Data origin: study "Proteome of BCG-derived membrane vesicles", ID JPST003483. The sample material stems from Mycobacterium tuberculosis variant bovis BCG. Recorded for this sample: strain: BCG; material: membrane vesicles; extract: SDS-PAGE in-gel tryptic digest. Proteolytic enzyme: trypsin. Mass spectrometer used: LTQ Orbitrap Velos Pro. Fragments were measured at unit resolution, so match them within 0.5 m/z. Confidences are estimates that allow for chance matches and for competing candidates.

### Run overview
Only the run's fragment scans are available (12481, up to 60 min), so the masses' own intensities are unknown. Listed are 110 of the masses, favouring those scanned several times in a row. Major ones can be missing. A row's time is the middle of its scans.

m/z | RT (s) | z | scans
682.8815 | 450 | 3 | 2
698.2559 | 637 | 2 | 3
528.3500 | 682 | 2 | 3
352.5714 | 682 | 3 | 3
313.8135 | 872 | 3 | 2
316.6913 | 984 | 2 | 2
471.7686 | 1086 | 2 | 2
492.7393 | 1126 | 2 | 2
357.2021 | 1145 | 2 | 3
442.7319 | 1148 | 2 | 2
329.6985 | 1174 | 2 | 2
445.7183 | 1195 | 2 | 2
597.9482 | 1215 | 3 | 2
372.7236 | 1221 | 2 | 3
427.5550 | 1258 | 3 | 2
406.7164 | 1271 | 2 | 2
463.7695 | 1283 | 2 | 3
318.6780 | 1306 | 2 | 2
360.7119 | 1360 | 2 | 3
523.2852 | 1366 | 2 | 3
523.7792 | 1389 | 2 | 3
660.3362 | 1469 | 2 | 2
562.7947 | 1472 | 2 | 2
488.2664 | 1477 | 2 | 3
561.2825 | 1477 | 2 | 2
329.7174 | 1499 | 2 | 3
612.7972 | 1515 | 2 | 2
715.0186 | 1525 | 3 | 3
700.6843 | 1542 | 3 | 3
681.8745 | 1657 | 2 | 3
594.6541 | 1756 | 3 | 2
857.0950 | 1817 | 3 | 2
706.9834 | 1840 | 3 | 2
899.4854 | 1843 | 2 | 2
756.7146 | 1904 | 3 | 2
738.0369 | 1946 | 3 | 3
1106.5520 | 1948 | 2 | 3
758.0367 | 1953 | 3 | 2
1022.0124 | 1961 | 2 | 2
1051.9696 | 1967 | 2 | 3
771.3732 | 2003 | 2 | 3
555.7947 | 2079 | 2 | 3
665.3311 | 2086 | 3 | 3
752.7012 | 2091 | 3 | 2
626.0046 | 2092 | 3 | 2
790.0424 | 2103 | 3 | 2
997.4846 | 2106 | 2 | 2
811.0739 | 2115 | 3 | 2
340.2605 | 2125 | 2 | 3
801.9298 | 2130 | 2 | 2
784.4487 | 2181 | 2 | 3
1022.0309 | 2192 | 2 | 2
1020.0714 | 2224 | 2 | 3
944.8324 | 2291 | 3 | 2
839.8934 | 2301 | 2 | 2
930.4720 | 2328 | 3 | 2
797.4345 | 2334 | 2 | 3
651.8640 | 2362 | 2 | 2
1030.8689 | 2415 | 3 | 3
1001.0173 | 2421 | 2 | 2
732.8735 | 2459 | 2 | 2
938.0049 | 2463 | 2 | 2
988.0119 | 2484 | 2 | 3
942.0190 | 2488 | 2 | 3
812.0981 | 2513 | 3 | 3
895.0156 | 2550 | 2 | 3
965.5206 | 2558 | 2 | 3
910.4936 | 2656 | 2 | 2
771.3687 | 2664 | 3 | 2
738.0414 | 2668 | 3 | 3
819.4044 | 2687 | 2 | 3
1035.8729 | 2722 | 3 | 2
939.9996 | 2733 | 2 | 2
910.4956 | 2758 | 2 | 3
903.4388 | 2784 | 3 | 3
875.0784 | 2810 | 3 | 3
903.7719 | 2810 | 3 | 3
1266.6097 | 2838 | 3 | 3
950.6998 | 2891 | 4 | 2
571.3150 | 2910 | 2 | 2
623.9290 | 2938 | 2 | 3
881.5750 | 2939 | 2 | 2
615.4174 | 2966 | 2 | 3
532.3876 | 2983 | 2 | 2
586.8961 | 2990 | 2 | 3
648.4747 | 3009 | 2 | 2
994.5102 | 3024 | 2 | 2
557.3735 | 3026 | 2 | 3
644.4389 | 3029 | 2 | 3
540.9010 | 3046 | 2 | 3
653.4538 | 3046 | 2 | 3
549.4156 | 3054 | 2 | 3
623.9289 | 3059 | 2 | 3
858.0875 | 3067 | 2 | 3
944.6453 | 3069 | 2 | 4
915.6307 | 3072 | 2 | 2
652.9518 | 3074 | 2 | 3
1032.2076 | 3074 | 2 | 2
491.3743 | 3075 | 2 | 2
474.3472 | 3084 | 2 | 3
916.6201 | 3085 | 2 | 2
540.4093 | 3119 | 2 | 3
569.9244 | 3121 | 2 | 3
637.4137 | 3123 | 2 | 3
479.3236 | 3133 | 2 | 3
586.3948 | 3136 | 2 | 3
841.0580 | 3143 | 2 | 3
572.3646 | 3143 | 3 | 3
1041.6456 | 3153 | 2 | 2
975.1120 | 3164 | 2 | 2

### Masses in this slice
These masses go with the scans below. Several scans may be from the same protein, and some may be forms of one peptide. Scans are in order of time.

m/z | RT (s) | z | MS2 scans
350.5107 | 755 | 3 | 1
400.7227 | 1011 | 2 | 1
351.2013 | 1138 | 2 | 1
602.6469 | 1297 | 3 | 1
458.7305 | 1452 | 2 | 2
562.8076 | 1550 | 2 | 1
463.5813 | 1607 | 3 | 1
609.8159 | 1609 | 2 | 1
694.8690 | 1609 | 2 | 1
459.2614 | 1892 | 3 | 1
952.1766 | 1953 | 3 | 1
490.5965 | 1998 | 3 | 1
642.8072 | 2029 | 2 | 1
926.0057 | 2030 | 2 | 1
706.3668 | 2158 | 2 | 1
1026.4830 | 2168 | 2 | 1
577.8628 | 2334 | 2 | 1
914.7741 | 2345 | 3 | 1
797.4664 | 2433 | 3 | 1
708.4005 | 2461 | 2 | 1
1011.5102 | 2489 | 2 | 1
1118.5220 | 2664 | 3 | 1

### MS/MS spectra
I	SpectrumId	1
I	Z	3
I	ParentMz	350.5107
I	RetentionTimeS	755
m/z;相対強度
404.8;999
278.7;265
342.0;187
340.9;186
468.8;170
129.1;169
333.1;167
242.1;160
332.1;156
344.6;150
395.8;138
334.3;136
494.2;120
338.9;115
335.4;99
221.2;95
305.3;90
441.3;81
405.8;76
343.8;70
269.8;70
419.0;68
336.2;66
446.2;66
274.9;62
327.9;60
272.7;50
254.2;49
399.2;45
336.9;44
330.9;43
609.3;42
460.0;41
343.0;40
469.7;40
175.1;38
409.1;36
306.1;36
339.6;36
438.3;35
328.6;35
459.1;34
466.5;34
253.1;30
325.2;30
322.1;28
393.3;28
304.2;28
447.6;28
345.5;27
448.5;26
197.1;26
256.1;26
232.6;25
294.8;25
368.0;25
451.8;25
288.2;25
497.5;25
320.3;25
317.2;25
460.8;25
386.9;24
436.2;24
Assigned peaks: 175.1 -> y1, 221.2 -> y3++, 242.1 -> b2, 278.7 -> y4++, 304.2 -> y2, 305.3 -> b5++, 344.6 -> precursor-H2O+++, 395.8 -> y6-H2O++, 404.8 -> y6++, 441.3 -> y3, 468.8 -> y7++, 494.2 -> b4, 609.3 -> b5
Possible sequences:
* LKHDDHER (confidence 0.99)

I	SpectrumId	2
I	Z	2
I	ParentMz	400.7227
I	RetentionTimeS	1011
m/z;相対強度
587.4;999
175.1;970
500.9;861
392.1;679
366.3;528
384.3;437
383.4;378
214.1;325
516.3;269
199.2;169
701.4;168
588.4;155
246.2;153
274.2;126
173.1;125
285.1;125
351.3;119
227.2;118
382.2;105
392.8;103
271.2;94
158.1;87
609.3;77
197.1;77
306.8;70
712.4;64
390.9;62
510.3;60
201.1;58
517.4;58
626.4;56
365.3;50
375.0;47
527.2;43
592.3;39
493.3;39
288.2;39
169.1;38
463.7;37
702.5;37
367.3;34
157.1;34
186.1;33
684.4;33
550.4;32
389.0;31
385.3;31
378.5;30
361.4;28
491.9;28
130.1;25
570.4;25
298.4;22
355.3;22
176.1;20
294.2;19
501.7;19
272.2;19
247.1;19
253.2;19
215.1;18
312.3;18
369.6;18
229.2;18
Assigned peaks: 157.1 -> y1-H2O, 158.1 -> y1-NH3, 175.1 -> y1, 186.1 -> a2, 197.1 -> b2-NH3, 214.1 -> b2, 274.2 -> y2, 285.1 -> b3, 351.3 -> y6++, 382.2 -> b4-NH3, 384.3 -> y3-H2O, 392.1 -> precursor-H2O++, 510.3 -> b5-NH3, 516.3 -> y4, 517.4 -> y4 isotope, 527.2 -> b5, 587.4 -> y5, 588.4 -> y5 isotope, 609.3 -> b6-NH3, 626.4 -> b6, 684.4 -> y6-NH3, 701.4 -> y6, 702.5 -> y6 isotope
Possible sequences:
* VNANQVR (confidence 0.95)

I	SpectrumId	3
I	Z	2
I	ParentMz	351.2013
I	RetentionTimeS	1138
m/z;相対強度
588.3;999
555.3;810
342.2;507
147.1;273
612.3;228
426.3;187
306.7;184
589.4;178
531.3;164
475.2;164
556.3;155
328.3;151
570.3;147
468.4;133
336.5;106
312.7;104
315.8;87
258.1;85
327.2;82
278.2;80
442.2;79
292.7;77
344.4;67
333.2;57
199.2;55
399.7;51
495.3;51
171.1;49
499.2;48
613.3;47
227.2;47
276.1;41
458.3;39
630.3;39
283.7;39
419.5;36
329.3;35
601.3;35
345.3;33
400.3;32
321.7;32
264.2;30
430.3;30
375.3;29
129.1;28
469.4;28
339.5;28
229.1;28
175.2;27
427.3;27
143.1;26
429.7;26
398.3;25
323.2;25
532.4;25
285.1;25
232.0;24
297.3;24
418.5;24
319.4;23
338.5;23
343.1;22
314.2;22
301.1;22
Assigned peaks: 129.1 -> y2-H2O, 143.1 -> a2, 147.1 -> y2, 171.1 -> b2, 258.1 -> y3-H2O, 276.1 -> y3, 306.7 -> b6++, 327.2 -> b3, 342.2 -> precursor-H2O++, 375.3 -> y4, 426.3 -> b4, 427.3 -> b4 isotope, 531.3 -> y5, 532.4 -> y5 isotope, 555.3 -> b5, 556.3 -> b5 isotope, 570.3 -> y6-H2O, 588.3 -> y6, 589.4 -> y6 isotope, 612.3 -> b6, 613.3 -> b6 isotope
Possible sequences:
* IGRVEGA (confidence 0.99)

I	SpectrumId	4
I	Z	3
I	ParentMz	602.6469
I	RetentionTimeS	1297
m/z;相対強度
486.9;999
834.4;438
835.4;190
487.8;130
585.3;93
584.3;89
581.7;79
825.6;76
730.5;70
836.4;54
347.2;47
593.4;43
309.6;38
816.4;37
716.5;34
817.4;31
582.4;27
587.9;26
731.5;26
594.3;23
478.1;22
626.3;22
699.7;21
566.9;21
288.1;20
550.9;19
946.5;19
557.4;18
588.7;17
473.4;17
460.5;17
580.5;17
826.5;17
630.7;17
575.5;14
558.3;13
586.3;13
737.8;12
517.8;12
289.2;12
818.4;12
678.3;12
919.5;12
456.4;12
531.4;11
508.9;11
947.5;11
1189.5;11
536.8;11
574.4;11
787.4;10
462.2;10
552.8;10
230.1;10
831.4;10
Assigned peaks: 309.6 -> y5++, 347.2 -> y3, 486.9 -> y9++, 716.5 -> y6-NH3, 730.5 -> b14++, 825.6 -> y16++, 834.4 -> b8, 835.4 -> b8 isotope
Possible sequences:
* RPPLPTGDPAADRDATR (confidence 0.90)

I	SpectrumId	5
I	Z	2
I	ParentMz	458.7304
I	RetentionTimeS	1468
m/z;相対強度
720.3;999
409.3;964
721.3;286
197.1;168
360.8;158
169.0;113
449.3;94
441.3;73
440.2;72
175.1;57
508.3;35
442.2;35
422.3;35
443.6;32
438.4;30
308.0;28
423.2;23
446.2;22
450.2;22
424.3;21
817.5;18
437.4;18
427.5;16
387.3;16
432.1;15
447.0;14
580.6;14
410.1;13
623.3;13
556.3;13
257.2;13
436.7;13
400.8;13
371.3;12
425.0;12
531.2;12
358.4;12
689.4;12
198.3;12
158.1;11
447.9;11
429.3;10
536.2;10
Assigned peaks: 169.0 -> a2, 175.1 -> y1, 197.1 -> b2, 360.8 -> y6++, 409.3 -> y7++ or b4, 508.3 -> y4, 720.3 -> y6, 721.3 -> y6 isotope
Possible sequences:
* VPPDFGER (confidence 0.99)

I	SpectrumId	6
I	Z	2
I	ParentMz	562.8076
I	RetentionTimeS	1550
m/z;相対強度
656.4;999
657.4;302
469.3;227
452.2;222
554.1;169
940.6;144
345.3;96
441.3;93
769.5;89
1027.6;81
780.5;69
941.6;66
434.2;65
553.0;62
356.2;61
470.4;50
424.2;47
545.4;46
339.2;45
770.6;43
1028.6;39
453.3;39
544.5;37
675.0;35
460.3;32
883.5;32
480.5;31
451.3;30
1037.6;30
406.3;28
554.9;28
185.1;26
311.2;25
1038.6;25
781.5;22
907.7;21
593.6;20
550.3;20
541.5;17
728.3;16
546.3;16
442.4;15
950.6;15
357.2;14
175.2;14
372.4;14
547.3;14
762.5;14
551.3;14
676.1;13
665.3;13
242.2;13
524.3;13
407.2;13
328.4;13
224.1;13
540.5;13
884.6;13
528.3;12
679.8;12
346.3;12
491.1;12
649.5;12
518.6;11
Assigned peaks: 185.1 -> b2, 339.2 -> b4-NH3, 345.3 -> y3, 356.2 -> b4, 357.2 -> b4 isotope, 441.3 -> a5, 451.3 -> b5-H2O, 452.2 -> b5-NH3, 453.3 -> b5-NH3 isotope, 460.3 -> y4, 469.3 -> b5, 470.4 -> b5 isotope, 554.1 -> precursor-H2O++, 656.4 -> y6, 657.4 -> y6 isotope, 769.5 -> y7, 770.6 -> y7 isotope, 780.5 -> b8, 781.5 -> b8 isotope, 883.5 -> y8, 884.6 -> y8 isotope, 940.6 -> y9, 941.6 -> y9 isotope, 1027.6 -> y10, 1028.6 -> y10 isotope
Possible sequences:
* PSGNLPVDAVR (confidence 0.99)

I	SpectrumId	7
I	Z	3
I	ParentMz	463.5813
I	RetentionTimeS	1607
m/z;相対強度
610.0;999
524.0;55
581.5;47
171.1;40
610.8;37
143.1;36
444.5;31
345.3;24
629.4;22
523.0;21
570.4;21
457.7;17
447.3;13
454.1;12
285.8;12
Assigned peaks: 143.1 -> a2, 171.1 -> b2, 345.3 -> y3, 523.0 -> b10++, 524.0 -> y9++, 581.5 -> y10++, 610.0 -> y11++
Possible sequences:
* GLGDDRPAYVGIR (confidence 0.99)

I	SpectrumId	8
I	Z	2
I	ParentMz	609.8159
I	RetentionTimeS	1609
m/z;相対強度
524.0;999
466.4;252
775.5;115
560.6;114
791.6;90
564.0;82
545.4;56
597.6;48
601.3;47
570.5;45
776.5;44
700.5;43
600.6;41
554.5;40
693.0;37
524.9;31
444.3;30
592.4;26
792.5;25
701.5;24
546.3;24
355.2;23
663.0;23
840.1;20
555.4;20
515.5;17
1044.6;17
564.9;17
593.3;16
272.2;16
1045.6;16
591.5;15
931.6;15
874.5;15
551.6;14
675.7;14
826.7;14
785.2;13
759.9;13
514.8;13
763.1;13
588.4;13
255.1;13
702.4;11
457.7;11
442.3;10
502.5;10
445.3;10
Assigned peaks: 466.4 -> y8++ or b9++, 524.0 -> y9++, 775.5 -> y7 or b7
Possible sequences:
* GDDRPAYVGIR (confidence 0.98)

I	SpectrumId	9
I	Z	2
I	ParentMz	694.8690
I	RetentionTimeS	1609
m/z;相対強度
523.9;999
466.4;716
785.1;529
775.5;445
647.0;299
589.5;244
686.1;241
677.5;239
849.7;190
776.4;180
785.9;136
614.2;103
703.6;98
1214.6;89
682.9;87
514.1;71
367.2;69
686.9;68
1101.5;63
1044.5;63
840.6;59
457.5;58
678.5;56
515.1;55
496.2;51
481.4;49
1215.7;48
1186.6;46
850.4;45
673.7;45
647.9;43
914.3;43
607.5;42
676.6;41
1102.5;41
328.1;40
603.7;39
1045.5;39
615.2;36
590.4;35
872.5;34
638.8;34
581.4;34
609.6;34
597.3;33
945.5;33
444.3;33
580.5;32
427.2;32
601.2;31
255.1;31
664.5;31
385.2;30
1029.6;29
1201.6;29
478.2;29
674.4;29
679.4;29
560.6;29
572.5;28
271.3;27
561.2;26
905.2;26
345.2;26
Assigned peaks: 328.1 -> y3-NH3, 345.2 -> y3, 427.2 -> y4-NH3, 444.3 -> y4, 466.4 -> y8++, 523.9 -> y9++, 597.3 -> b6-NH3, 607.5 -> y5, 614.2 -> b6, 615.2 -> b6 isotope, 686.1 -> precursor-H2O++, 775.5 -> y7, 776.4 -> y7 isotope, 945.5 -> b9, 1029.6 -> y9-NH3, 1044.5 -> b10, 1045.5 -> b10 isotope, 1101.5 -> b11, 1102.5 -> b11 isotope, 1186.6 -> a12, 1201.6 -> y11-NH3, 1214.6 -> b12, 1215.7 -> b12 isotope
Possible sequences:
* GLGDDRPAYVGIR (confidence 0.99)

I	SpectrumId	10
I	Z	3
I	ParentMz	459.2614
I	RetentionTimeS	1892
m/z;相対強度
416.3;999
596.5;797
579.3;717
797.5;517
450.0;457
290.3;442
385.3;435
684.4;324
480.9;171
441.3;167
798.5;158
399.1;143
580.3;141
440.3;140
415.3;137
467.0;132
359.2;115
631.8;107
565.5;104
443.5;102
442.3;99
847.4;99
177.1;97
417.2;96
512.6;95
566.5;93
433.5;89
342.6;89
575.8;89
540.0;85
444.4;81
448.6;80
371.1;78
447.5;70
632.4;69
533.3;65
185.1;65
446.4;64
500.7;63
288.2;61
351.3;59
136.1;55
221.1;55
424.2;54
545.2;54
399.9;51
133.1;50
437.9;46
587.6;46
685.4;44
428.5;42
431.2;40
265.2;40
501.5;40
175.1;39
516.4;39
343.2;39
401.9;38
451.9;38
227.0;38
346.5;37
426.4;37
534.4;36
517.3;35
Assigned peaks: 136.1 -> imm Y, 175.1 -> y1, 185.1 -> b2, 288.2 -> y2, 290.3 -> y5++, 342.6 -> b6++, 359.2 -> y3, 416.3 -> y4, 417.2 -> y4 isotope, 480.9 -> b8++, 540.0 -> y9++, 579.3 -> y5, 580.3 -> y5 isotope, 596.5 -> y10++, 631.8 -> y11++, 684.4 -> b6, 685.4 -> b6 isotope, 797.5 -> b7, 798.5 -> b7 isotope
Possible sequences:
* LAIRDDIYGALR (confidence 0.99)

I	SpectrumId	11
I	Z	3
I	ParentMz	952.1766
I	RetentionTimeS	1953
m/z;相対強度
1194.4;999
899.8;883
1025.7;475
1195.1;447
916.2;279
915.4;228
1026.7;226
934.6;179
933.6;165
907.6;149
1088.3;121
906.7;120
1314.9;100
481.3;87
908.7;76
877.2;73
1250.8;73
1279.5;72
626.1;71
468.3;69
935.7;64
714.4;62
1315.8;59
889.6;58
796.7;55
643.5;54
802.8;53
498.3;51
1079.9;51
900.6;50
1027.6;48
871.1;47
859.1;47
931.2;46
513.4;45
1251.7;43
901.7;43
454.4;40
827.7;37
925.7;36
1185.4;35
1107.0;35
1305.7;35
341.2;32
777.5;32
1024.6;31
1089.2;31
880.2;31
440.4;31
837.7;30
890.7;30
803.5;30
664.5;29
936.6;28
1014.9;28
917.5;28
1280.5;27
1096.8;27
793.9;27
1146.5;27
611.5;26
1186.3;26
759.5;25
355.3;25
Assigned peaks: 355.3 -> b4, 468.3 -> b5, 643.5 -> y6, 714.4 -> y7, 827.7 -> y8, 906.7 -> b19-H2O++, 915.4 -> b19++, 1025.7 -> y10, 1026.7 -> y10 isotope, 1088.3 -> y22++, 1096.8 -> y11, 1194.4 -> y24++, 1314.9 -> y27++
Possible sequences:
* ILAGLPDQRPDEGQGGPGAPTLAGLQVAR (confidence 0.90)

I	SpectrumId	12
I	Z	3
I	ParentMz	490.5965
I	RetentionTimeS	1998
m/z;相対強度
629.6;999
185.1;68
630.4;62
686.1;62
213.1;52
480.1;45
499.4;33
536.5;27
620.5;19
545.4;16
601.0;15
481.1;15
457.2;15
Assigned peaks: 185.1 -> a2, 213.1 -> b2, 536.5 -> y9++, 629.6 -> y11++, 686.1 -> y12++
Possible sequences:
* VIGEFVDHLGLDR (confidence 0.90)

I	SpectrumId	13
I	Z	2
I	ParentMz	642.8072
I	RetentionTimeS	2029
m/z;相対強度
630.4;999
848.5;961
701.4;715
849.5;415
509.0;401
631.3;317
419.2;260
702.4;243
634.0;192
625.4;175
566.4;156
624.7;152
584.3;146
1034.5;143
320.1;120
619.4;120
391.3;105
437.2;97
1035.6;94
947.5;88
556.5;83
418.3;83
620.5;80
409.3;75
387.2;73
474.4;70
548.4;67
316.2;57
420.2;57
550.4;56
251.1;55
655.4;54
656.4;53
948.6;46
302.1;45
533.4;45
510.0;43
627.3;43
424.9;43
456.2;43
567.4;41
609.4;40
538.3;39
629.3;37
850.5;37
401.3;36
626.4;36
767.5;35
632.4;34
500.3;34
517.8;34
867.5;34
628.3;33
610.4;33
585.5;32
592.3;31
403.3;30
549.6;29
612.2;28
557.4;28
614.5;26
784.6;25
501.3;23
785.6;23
Assigned peaks: 251.1 -> b2, 320.1 -> b3-H2O, 401.3 -> y3-NH3, 409.3 -> a4, 418.3 -> y3, 419.2 -> b4-H2O, 420.2 -> b4-H2O isotope, 437.2 -> b4, 474.4 -> y8++, 509.0 -> y9-H2O++, 517.8 -> y9++, 533.4 -> y4, 566.4 -> b5-H2O, 567.4 -> b5-H2O isotope, 584.3 -> b5, 612.2 -> y5-H2O, 627.3 -> a6, 630.4 -> y5, 631.3 -> y5 isotope, 634.0 -> precursor-H2O++, 655.4 -> b6, 701.4 -> y6, 702.4 -> y6 isotope, 848.5 -> y7, 849.5 -> y7 isotope, 867.5 -> b8, 947.5 -> y8, 948.6 -> y8 isotope, 1034.5 -> y9, 1035.6 -> y9 isotope
Possible sequences:
* YSSVFAPDWGR (confidence 0.99)

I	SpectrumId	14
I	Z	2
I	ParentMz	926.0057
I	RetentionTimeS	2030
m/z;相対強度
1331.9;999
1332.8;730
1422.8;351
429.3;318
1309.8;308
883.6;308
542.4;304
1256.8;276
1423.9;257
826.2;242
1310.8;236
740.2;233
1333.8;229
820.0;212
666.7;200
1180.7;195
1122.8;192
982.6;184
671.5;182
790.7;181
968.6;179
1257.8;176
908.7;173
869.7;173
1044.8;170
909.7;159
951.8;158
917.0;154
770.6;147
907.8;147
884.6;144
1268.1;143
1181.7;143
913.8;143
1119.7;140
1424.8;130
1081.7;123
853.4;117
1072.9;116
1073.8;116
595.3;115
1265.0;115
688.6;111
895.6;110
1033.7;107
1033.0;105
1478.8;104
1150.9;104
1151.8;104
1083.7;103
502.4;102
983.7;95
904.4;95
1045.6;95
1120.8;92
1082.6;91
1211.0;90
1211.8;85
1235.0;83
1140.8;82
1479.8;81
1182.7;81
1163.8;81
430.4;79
Assigned peaks: 429.3 -> y4, 430.4 -> y4 isotope, 502.4 -> b5-H2O, 542.4 -> y5, 666.7 -> y12++, 671.5 -> y6, 740.2 -> y13++, 770.6 -> y7, 790.7 -> y14++, 826.2 -> y15++, 883.6 -> y8, 884.6 -> y8 isotope, 917.0 -> precursor-H2O++, 968.6 -> b9, 982.6 -> y9, 983.7 -> y9 isotope, 1081.7 -> b10, 1082.6 -> b10 isotope, 1119.7 -> y10, 1120.8 -> y10 isotope, 1180.7 -> b11, 1181.7 -> b11 isotope, 1309.8 -> b12, 1310.8 -> b12 isotope, 1331.9 -> y12, 1332.8 -> y12 isotope, 1422.8 -> b13, 1423.9 -> b13 isotope, 1478.8 -> y13, 1479.8 -> y13 isotope
Possible sequences:
* LSATFPDHVLVELPNAK (confidence 0.99)

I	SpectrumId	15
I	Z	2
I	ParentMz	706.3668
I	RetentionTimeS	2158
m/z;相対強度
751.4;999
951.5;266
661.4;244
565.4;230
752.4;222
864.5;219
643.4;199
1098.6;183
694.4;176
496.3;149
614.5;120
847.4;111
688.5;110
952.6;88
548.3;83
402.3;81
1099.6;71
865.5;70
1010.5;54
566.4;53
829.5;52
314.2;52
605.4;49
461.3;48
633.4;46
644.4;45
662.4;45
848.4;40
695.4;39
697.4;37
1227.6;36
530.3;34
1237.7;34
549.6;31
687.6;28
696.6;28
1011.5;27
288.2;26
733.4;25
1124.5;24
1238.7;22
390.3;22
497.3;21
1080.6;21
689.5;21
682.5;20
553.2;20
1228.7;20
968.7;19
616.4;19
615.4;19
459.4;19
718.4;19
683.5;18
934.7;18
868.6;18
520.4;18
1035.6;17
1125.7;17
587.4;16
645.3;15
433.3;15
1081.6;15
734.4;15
Assigned peaks: 288.2 -> y2, 314.2 -> b3, 402.3 -> y3, 461.3 -> b4, 530.3 -> b5-H2O, 548.3 -> b5, 565.4 -> y4, 566.4 -> y4 isotope, 614.5 -> y10++, 633.4 -> a6, 643.4 -> b6-H2O, 661.4 -> b6, 662.4 -> b6 isotope, 694.4 -> y5, 695.4 -> y5 isotope, 697.4 -> precursor-H2O++, 718.4 -> b7, 733.4 -> y6-H2O, 751.4 -> y6, 752.4 -> y6 isotope, 829.5 -> b8-H2O, 847.4 -> b8, 848.4 -> b8 isotope, 864.5 -> y7, 865.5 -> y7 isotope, 951.5 -> y8, 952.6 -> y8 isotope, 1010.5 -> b9, 1011.5 -> b9 isotope, 1080.6 -> y9-H2O, 1098.6 -> y9, 1099.6 -> y9 isotope, 1124.5 -> b10, 1125.7 -> b10 isotope, 1227.6 -> y10, 1228.7 -> y10 isotope, 1237.7 -> b11, 1238.7 -> b11 isotope
Possible sequences:
* ALEFSLGEYNLR (confidence 0.99)

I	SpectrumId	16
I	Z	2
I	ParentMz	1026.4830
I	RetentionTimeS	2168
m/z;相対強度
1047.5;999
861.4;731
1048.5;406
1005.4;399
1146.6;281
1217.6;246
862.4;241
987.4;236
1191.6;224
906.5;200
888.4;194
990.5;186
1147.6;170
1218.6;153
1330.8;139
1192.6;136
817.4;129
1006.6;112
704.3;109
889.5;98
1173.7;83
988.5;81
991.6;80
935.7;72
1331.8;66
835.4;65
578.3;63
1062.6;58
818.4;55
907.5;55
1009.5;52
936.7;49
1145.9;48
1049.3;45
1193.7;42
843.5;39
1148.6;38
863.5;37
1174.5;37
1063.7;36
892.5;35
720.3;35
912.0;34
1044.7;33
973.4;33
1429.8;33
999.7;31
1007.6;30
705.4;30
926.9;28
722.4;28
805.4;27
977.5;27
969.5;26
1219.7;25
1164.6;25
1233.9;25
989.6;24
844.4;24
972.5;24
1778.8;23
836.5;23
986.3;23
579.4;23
Assigned peaks: 578.3 -> y5, 579.4 -> y5 isotope, 704.3 -> b6-H2O, 705.4 -> b6-H2O isotope, 722.4 -> b6, 817.4 -> b7-H2O, 835.4 -> b7, 836.5 -> b7 isotope, 843.5 -> y8-H2O, 861.4 -> y8, 862.4 -> y8 isotope, 888.4 -> b8-H2O, 889.5 -> b8-H2O isotope, 906.5 -> b8, 907.5 -> b8 isotope, 972.5 -> y9-H2O, 973.4 -> y9-NH3, 977.5 -> a9, 987.4 -> b9-H2O, 988.5 -> b9-H2O isotope, 990.5 -> y9, 991.6 -> y9 isotope, 1005.4 -> b9, 1006.6 -> b9 isotope, 1044.7 -> b10-H2O, 1047.5 -> y10, 1048.5 -> y10 isotope, 1062.6 -> b10, 1063.7 -> b10 isotope, 1146.6 -> y11, 1147.6 -> y11 isotope, 1173.7 -> b11-H2O, 1174.5 -> b11-H2O isotope, 1191.6 -> b11, 1192.6 -> b11 isotope, 1217.6 -> y12, 1218.6 -> y12 isotope, 1330.8 -> y13, 1331.8 -> y13 isotope, 1429.8 -> y14
Possible sequences:
* SLC(+57.02)FDVLAVGEPGESSEQK (confidence 0.99)

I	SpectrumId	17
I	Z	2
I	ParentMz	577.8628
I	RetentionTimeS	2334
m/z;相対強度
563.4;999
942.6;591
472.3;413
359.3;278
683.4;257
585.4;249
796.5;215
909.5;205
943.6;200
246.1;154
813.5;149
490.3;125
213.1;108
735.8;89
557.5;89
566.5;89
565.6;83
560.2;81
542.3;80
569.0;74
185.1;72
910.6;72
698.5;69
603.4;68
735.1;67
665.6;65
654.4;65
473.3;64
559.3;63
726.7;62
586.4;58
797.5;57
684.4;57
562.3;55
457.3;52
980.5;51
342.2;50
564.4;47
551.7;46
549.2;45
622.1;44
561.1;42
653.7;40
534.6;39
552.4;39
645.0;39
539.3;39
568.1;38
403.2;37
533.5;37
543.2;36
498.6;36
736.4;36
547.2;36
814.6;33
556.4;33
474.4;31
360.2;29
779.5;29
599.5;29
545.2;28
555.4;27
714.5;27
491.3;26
Assigned peaks: 185.1 -> a2, 213.1 -> b2, 246.1 -> y2, 359.3 -> y3, 360.2 -> y3 isotope, 457.3 -> b4, 472.3 -> y4, 473.3 -> y4 isotope, 542.3 -> a5, 585.4 -> y5, 586.4 -> y5 isotope, 683.4 -> b6, 684.4 -> b6 isotope, 698.5 -> y6, 796.5 -> b7, 797.5 -> b7 isotope, 813.5 -> y7, 814.6 -> y7 isotope, 909.5 -> b8, 910.6 -> b8 isotope, 942.6 -> y8, 943.6 -> y8 isotope, 980.5 -> b9
Possible sequences:
* LVEDLLLLAR (confidence 0.99)

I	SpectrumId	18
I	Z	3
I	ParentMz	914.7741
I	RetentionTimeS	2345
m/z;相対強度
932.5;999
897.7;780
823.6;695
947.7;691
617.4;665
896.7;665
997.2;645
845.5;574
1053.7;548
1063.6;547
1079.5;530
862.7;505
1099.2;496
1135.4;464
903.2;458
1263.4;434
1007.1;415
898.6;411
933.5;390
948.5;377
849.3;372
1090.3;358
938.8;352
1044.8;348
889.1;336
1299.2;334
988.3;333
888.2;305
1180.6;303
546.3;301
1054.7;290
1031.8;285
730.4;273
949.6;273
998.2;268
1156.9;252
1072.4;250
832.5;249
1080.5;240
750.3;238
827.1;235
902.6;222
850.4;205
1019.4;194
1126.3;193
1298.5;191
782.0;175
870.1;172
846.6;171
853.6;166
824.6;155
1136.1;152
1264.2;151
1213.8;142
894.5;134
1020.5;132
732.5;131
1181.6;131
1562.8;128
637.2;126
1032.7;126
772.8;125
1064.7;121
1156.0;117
Assigned peaks: 546.3 -> y5, 617.4 -> y6, 637.2 -> b6, 730.4 -> y7, 750.3 -> b7, 772.8 -> b16-H2O++, 782.0 -> b16++, 823.6 -> b17-H2O++, 827.1 -> y16++, 832.5 -> b17++, 845.5 -> y8, 846.6 -> y8 isotope, 849.3 -> b8, 850.4 -> b8 isotope, 853.6 -> y17-H2O++, 862.7 -> y17++, 932.5 -> y9, 933.5 -> y9 isotope, 947.7 -> y19++, 997.2 -> y20++, 1007.1 -> b20++, 1019.4 -> b10, 1020.5 -> b10 isotope, 1053.7 -> y21++, 1063.6 -> b21++, 1079.5 -> y10, 1080.5 -> y10 isotope, 1099.2 -> b22++, 1126.3 -> y22-H2O++, 1135.4 -> y22++, 1156.0 -> b23++, 1180.6 -> y11, 1181.6 -> y11 isotope, 1213.8 -> b24++, 1263.4 -> b25++, 1298.5 -> b26++, 1562.8 -> b16
Possible sequences:
* DGDDAYLVVAADKGTATFSDIANDVAK (confidence 0.99)

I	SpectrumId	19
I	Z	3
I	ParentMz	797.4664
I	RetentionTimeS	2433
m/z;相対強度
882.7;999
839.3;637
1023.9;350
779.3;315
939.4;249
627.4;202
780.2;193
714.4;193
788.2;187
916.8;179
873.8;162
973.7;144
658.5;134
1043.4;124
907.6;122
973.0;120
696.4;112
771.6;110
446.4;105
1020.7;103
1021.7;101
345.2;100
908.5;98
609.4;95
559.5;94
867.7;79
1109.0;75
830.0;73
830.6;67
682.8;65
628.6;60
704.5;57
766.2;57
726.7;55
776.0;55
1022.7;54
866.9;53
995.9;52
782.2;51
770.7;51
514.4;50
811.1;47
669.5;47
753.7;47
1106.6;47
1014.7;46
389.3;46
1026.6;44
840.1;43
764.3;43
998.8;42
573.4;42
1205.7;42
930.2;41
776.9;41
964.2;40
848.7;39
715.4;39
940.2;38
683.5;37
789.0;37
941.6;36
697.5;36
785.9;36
Assigned peaks: 345.2 -> y3, 446.4 -> y4, 514.4 -> b5, 559.5 -> y5, 609.4 -> b6-H2O, 627.4 -> b6, 628.6 -> b6 isotope, 658.5 -> y6, 696.4 -> b7-H2O, 697.5 -> b7-H2O isotope, 714.4 -> b7, 715.4 -> b7 isotope, 771.6 -> y7, 839.3 -> y17++, 882.7 -> y18++, 907.6 -> b19-H2O++, 916.8 -> b19++, 939.4 -> b9 or y19++, 941.6 -> y9, 973.0 -> b20++, 1023.9 -> b21++, 1026.6 -> b10, 1106.6 -> b11-NH3
Possible sequences:
* GTELLLSPQSPPATGGLIVLTGLR (confidence 0.99)

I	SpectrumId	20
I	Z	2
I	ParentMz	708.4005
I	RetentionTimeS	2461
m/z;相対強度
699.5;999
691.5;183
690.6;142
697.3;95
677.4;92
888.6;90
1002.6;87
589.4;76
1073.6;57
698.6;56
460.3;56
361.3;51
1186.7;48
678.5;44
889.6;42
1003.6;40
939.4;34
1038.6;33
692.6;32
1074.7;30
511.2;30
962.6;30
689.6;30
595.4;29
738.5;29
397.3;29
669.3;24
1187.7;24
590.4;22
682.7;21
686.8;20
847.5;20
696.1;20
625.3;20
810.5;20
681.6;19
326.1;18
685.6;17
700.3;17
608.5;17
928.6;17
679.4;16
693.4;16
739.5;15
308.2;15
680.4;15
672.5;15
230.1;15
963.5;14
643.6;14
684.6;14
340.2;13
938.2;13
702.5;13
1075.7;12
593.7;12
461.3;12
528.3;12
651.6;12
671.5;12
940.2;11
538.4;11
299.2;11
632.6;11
Assigned peaks: 361.3 -> y3, 397.3 -> b4-NH3, 460.3 -> y4, 461.3 -> y4 isotope, 511.2 -> b5-NH3, 589.4 -> y5, 590.4 -> y5 isotope, 697.3 -> b6-NH3, 699.5 -> precursor-H2O++, 888.6 -> y7, 889.6 -> y7 isotope, 939.4 -> b8-NH3, 940.2 -> b8-NH3 isotope, 1002.6 -> y8, 1003.6 -> y8 isotope, 1038.6 -> b9-NH3, 1073.6 -> y9, 1074.7 -> y9 isotope, 1186.7 -> y10, 1187.7 -> y10 isotope
Possible sequences:
* QTLANWLEVTLK (confidence 0.99)

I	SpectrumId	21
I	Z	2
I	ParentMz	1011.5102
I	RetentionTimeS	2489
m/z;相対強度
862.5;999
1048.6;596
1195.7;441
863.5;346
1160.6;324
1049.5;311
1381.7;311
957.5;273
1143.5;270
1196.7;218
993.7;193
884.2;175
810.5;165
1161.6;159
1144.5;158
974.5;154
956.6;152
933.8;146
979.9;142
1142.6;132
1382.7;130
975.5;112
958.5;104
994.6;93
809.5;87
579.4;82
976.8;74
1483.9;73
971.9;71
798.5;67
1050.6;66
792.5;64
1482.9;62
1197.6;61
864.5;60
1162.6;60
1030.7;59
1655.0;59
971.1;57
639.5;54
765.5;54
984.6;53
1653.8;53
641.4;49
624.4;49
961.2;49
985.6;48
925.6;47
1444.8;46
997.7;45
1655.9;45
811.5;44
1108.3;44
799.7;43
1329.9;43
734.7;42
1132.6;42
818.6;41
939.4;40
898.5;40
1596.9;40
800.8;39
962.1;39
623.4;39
Assigned peaks: 579.4 -> y5, 623.4 -> b7-H2O, 624.4 -> b7-NH3, 641.4 -> b7, 765.5 -> y7, 809.5 -> b8-H2O, 810.5 -> b8-NH3, 811.5 -> b8-NH3 isotope, 862.5 -> y8, 863.5 -> y8 isotope, 884.2 -> y15++, 933.8 -> y16++, 956.6 -> b9-H2O, 957.5 -> b9-NH3, 958.5 -> b9-NH3 isotope, 974.5 -> b9, 975.5 -> b9 isotope, 1048.6 -> y9, 1049.5 -> y9 isotope, 1132.6 -> a10, 1142.6 -> b10-H2O, 1143.5 -> b10-NH3, 1144.5 -> b10-NH3 isotope, 1160.6 -> b10, 1161.6 -> b10 isotope, 1195.7 -> y10, 1196.7 -> y10 isotope, 1381.7 -> y11, 1382.7 -> y11 isotope, 1653.8 -> y14, 1655.0 -> y14 isotope
Possible sequences:
* GVVLGNTWFWPADTLAM(+15.99)K (confidence 0.99)

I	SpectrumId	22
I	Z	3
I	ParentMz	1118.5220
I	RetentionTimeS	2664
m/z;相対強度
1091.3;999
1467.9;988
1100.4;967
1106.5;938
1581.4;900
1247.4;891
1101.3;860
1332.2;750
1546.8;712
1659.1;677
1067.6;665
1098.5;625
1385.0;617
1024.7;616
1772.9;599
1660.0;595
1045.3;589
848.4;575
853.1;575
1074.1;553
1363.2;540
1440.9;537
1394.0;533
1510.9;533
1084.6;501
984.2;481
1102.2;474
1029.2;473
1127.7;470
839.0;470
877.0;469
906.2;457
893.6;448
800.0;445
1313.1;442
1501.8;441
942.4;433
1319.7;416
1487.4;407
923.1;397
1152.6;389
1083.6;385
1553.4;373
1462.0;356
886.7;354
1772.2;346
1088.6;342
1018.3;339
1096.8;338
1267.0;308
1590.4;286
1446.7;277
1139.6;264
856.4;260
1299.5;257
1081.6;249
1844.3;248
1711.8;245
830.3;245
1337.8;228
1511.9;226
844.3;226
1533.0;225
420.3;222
Assigned peaks: 420.3 -> y4, 830.3 -> b15++, 848.4 -> y15++, 886.7 -> b16++, 1018.3 -> y18++, 1152.6 -> y10, 1247.4 -> b11, 1337.8 -> b24++, 1385.0 -> y25++, 1394.0 -> b25++, 1446.7 -> b13, 1467.9 -> b26++, 1546.8 -> b28++, 1581.4 -> b29-H2O++, 1590.4 -> b29++
Possible sequences:
* TQLLESMTDEVAQLVLADN(+0.98)EDQNDLM(+15.99)GTSR (confidence 0.30)
* TQLLESMTDEVAQLVLADNEDQNDLM(+15.99)GTSR with an M+1 precursor (confidence 0.15)
* TQLLESMTDEVAQ(+0.98)LVLADNEDQNDLM(+15.99)GTSR (confidence 0.15)
* TQ(+0.98)LLESMTDEVAQLVLADNEDQNDLM(+15.99)GTSR (confidence 0.05)
* something else (confidence 0.35)

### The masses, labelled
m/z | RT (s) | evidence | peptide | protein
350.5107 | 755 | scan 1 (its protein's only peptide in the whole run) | LKHDDHER | Acyl-CoA dehydrogenase (A0A045I3B1) (rests on one peptide)
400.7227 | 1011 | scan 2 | VNANQVR | gdh
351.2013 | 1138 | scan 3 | IGRVEGA | Membrane protein (A0A066S3E8)
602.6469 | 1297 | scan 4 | RPPLPTGDPAADRDATR | gdh
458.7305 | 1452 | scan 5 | VPPDFGER | Membrane protein (A0A066S3E8)
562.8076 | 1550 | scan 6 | PSGNLPVDAVR | Rv0987
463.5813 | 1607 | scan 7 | GLGDDRPAYVGIR | Membrane protein (A0A066S3E8)
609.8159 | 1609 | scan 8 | GDDRPAYVGIR | Membrane protein (A0A066S3E8)
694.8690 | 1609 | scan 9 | GLGDDRPAYVGIR | Membrane protein (A0A066S3E8)
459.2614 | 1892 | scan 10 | LAIRDDIYGALR | gdh
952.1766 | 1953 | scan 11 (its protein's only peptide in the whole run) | ILAGLPDQRPDEGQGGPGAPTLAGLQVAR | nuoE (rests on one peptide)
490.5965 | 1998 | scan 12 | VIGEFVDHLGLDR | dhmA2
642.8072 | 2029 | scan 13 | YSSVFAPDWGR | Rv0987
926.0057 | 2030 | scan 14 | LSATFPDHVLVELPNAK | dhmA2
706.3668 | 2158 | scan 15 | ALEFSLGEYNLR | Membrane protein (A0A066S3E8)
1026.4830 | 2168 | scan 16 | SLC(+57.02)FDVLAVGEPGESSEQK | gdh
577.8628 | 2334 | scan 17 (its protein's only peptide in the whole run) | LVEDLLLLAR | tcrY (rests on one peptide)
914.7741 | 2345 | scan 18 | DGDDAYLVVAADKGTATFSDIANDVAK | gdh
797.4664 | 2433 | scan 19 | GTELLLSPQSPPATGGLIVLTGLR | Membrane protein (A0A066S3E8)
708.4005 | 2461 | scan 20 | QTLANWLEVTLK | Rv0987
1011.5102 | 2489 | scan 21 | GVVLGNTWFWPADTLAM(+15.99)K | dhmA2
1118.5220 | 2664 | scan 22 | TQLLESMTDEVAQLVLADN(+0.98)EDQNDLM(+15.99)GTSR (only a guess) | gdh, if the peptide is right

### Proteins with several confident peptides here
- Scans 2, 4, 10, 16 and 18: 5 peptides of NAD-specific glutamate dehydrogenase (gdh, O53203). These scans cover residues 852-868, 906-932, 1133-1139 and 1541-1571 of its 1624 residues. Scan 22 may belong here too.
- Scans 3, 5, 7, 8, 9, 15 and 19: 6 peptides of Membrane protein (A4S10_01759, A0A066S3E8). These scans cover residues 9-32, 47-54, 199-223 and 296-302 of its 302 residues.
- Scans 6, 13 and 20: 3 peptides of Uncharacterized ABC transporter permease protein Rv0987 (Rv0987, O53900). These scans cover residues 511-522, 537-547 and 563-573 of its 855 residues.
- Scans 12, 14 and 21: 3 peptides of Haloalkane dehalogenase 2 (dhmA2, P9WMS1). These scans cover residues 90-102, 128-145 and 250-266 of its 286 residues.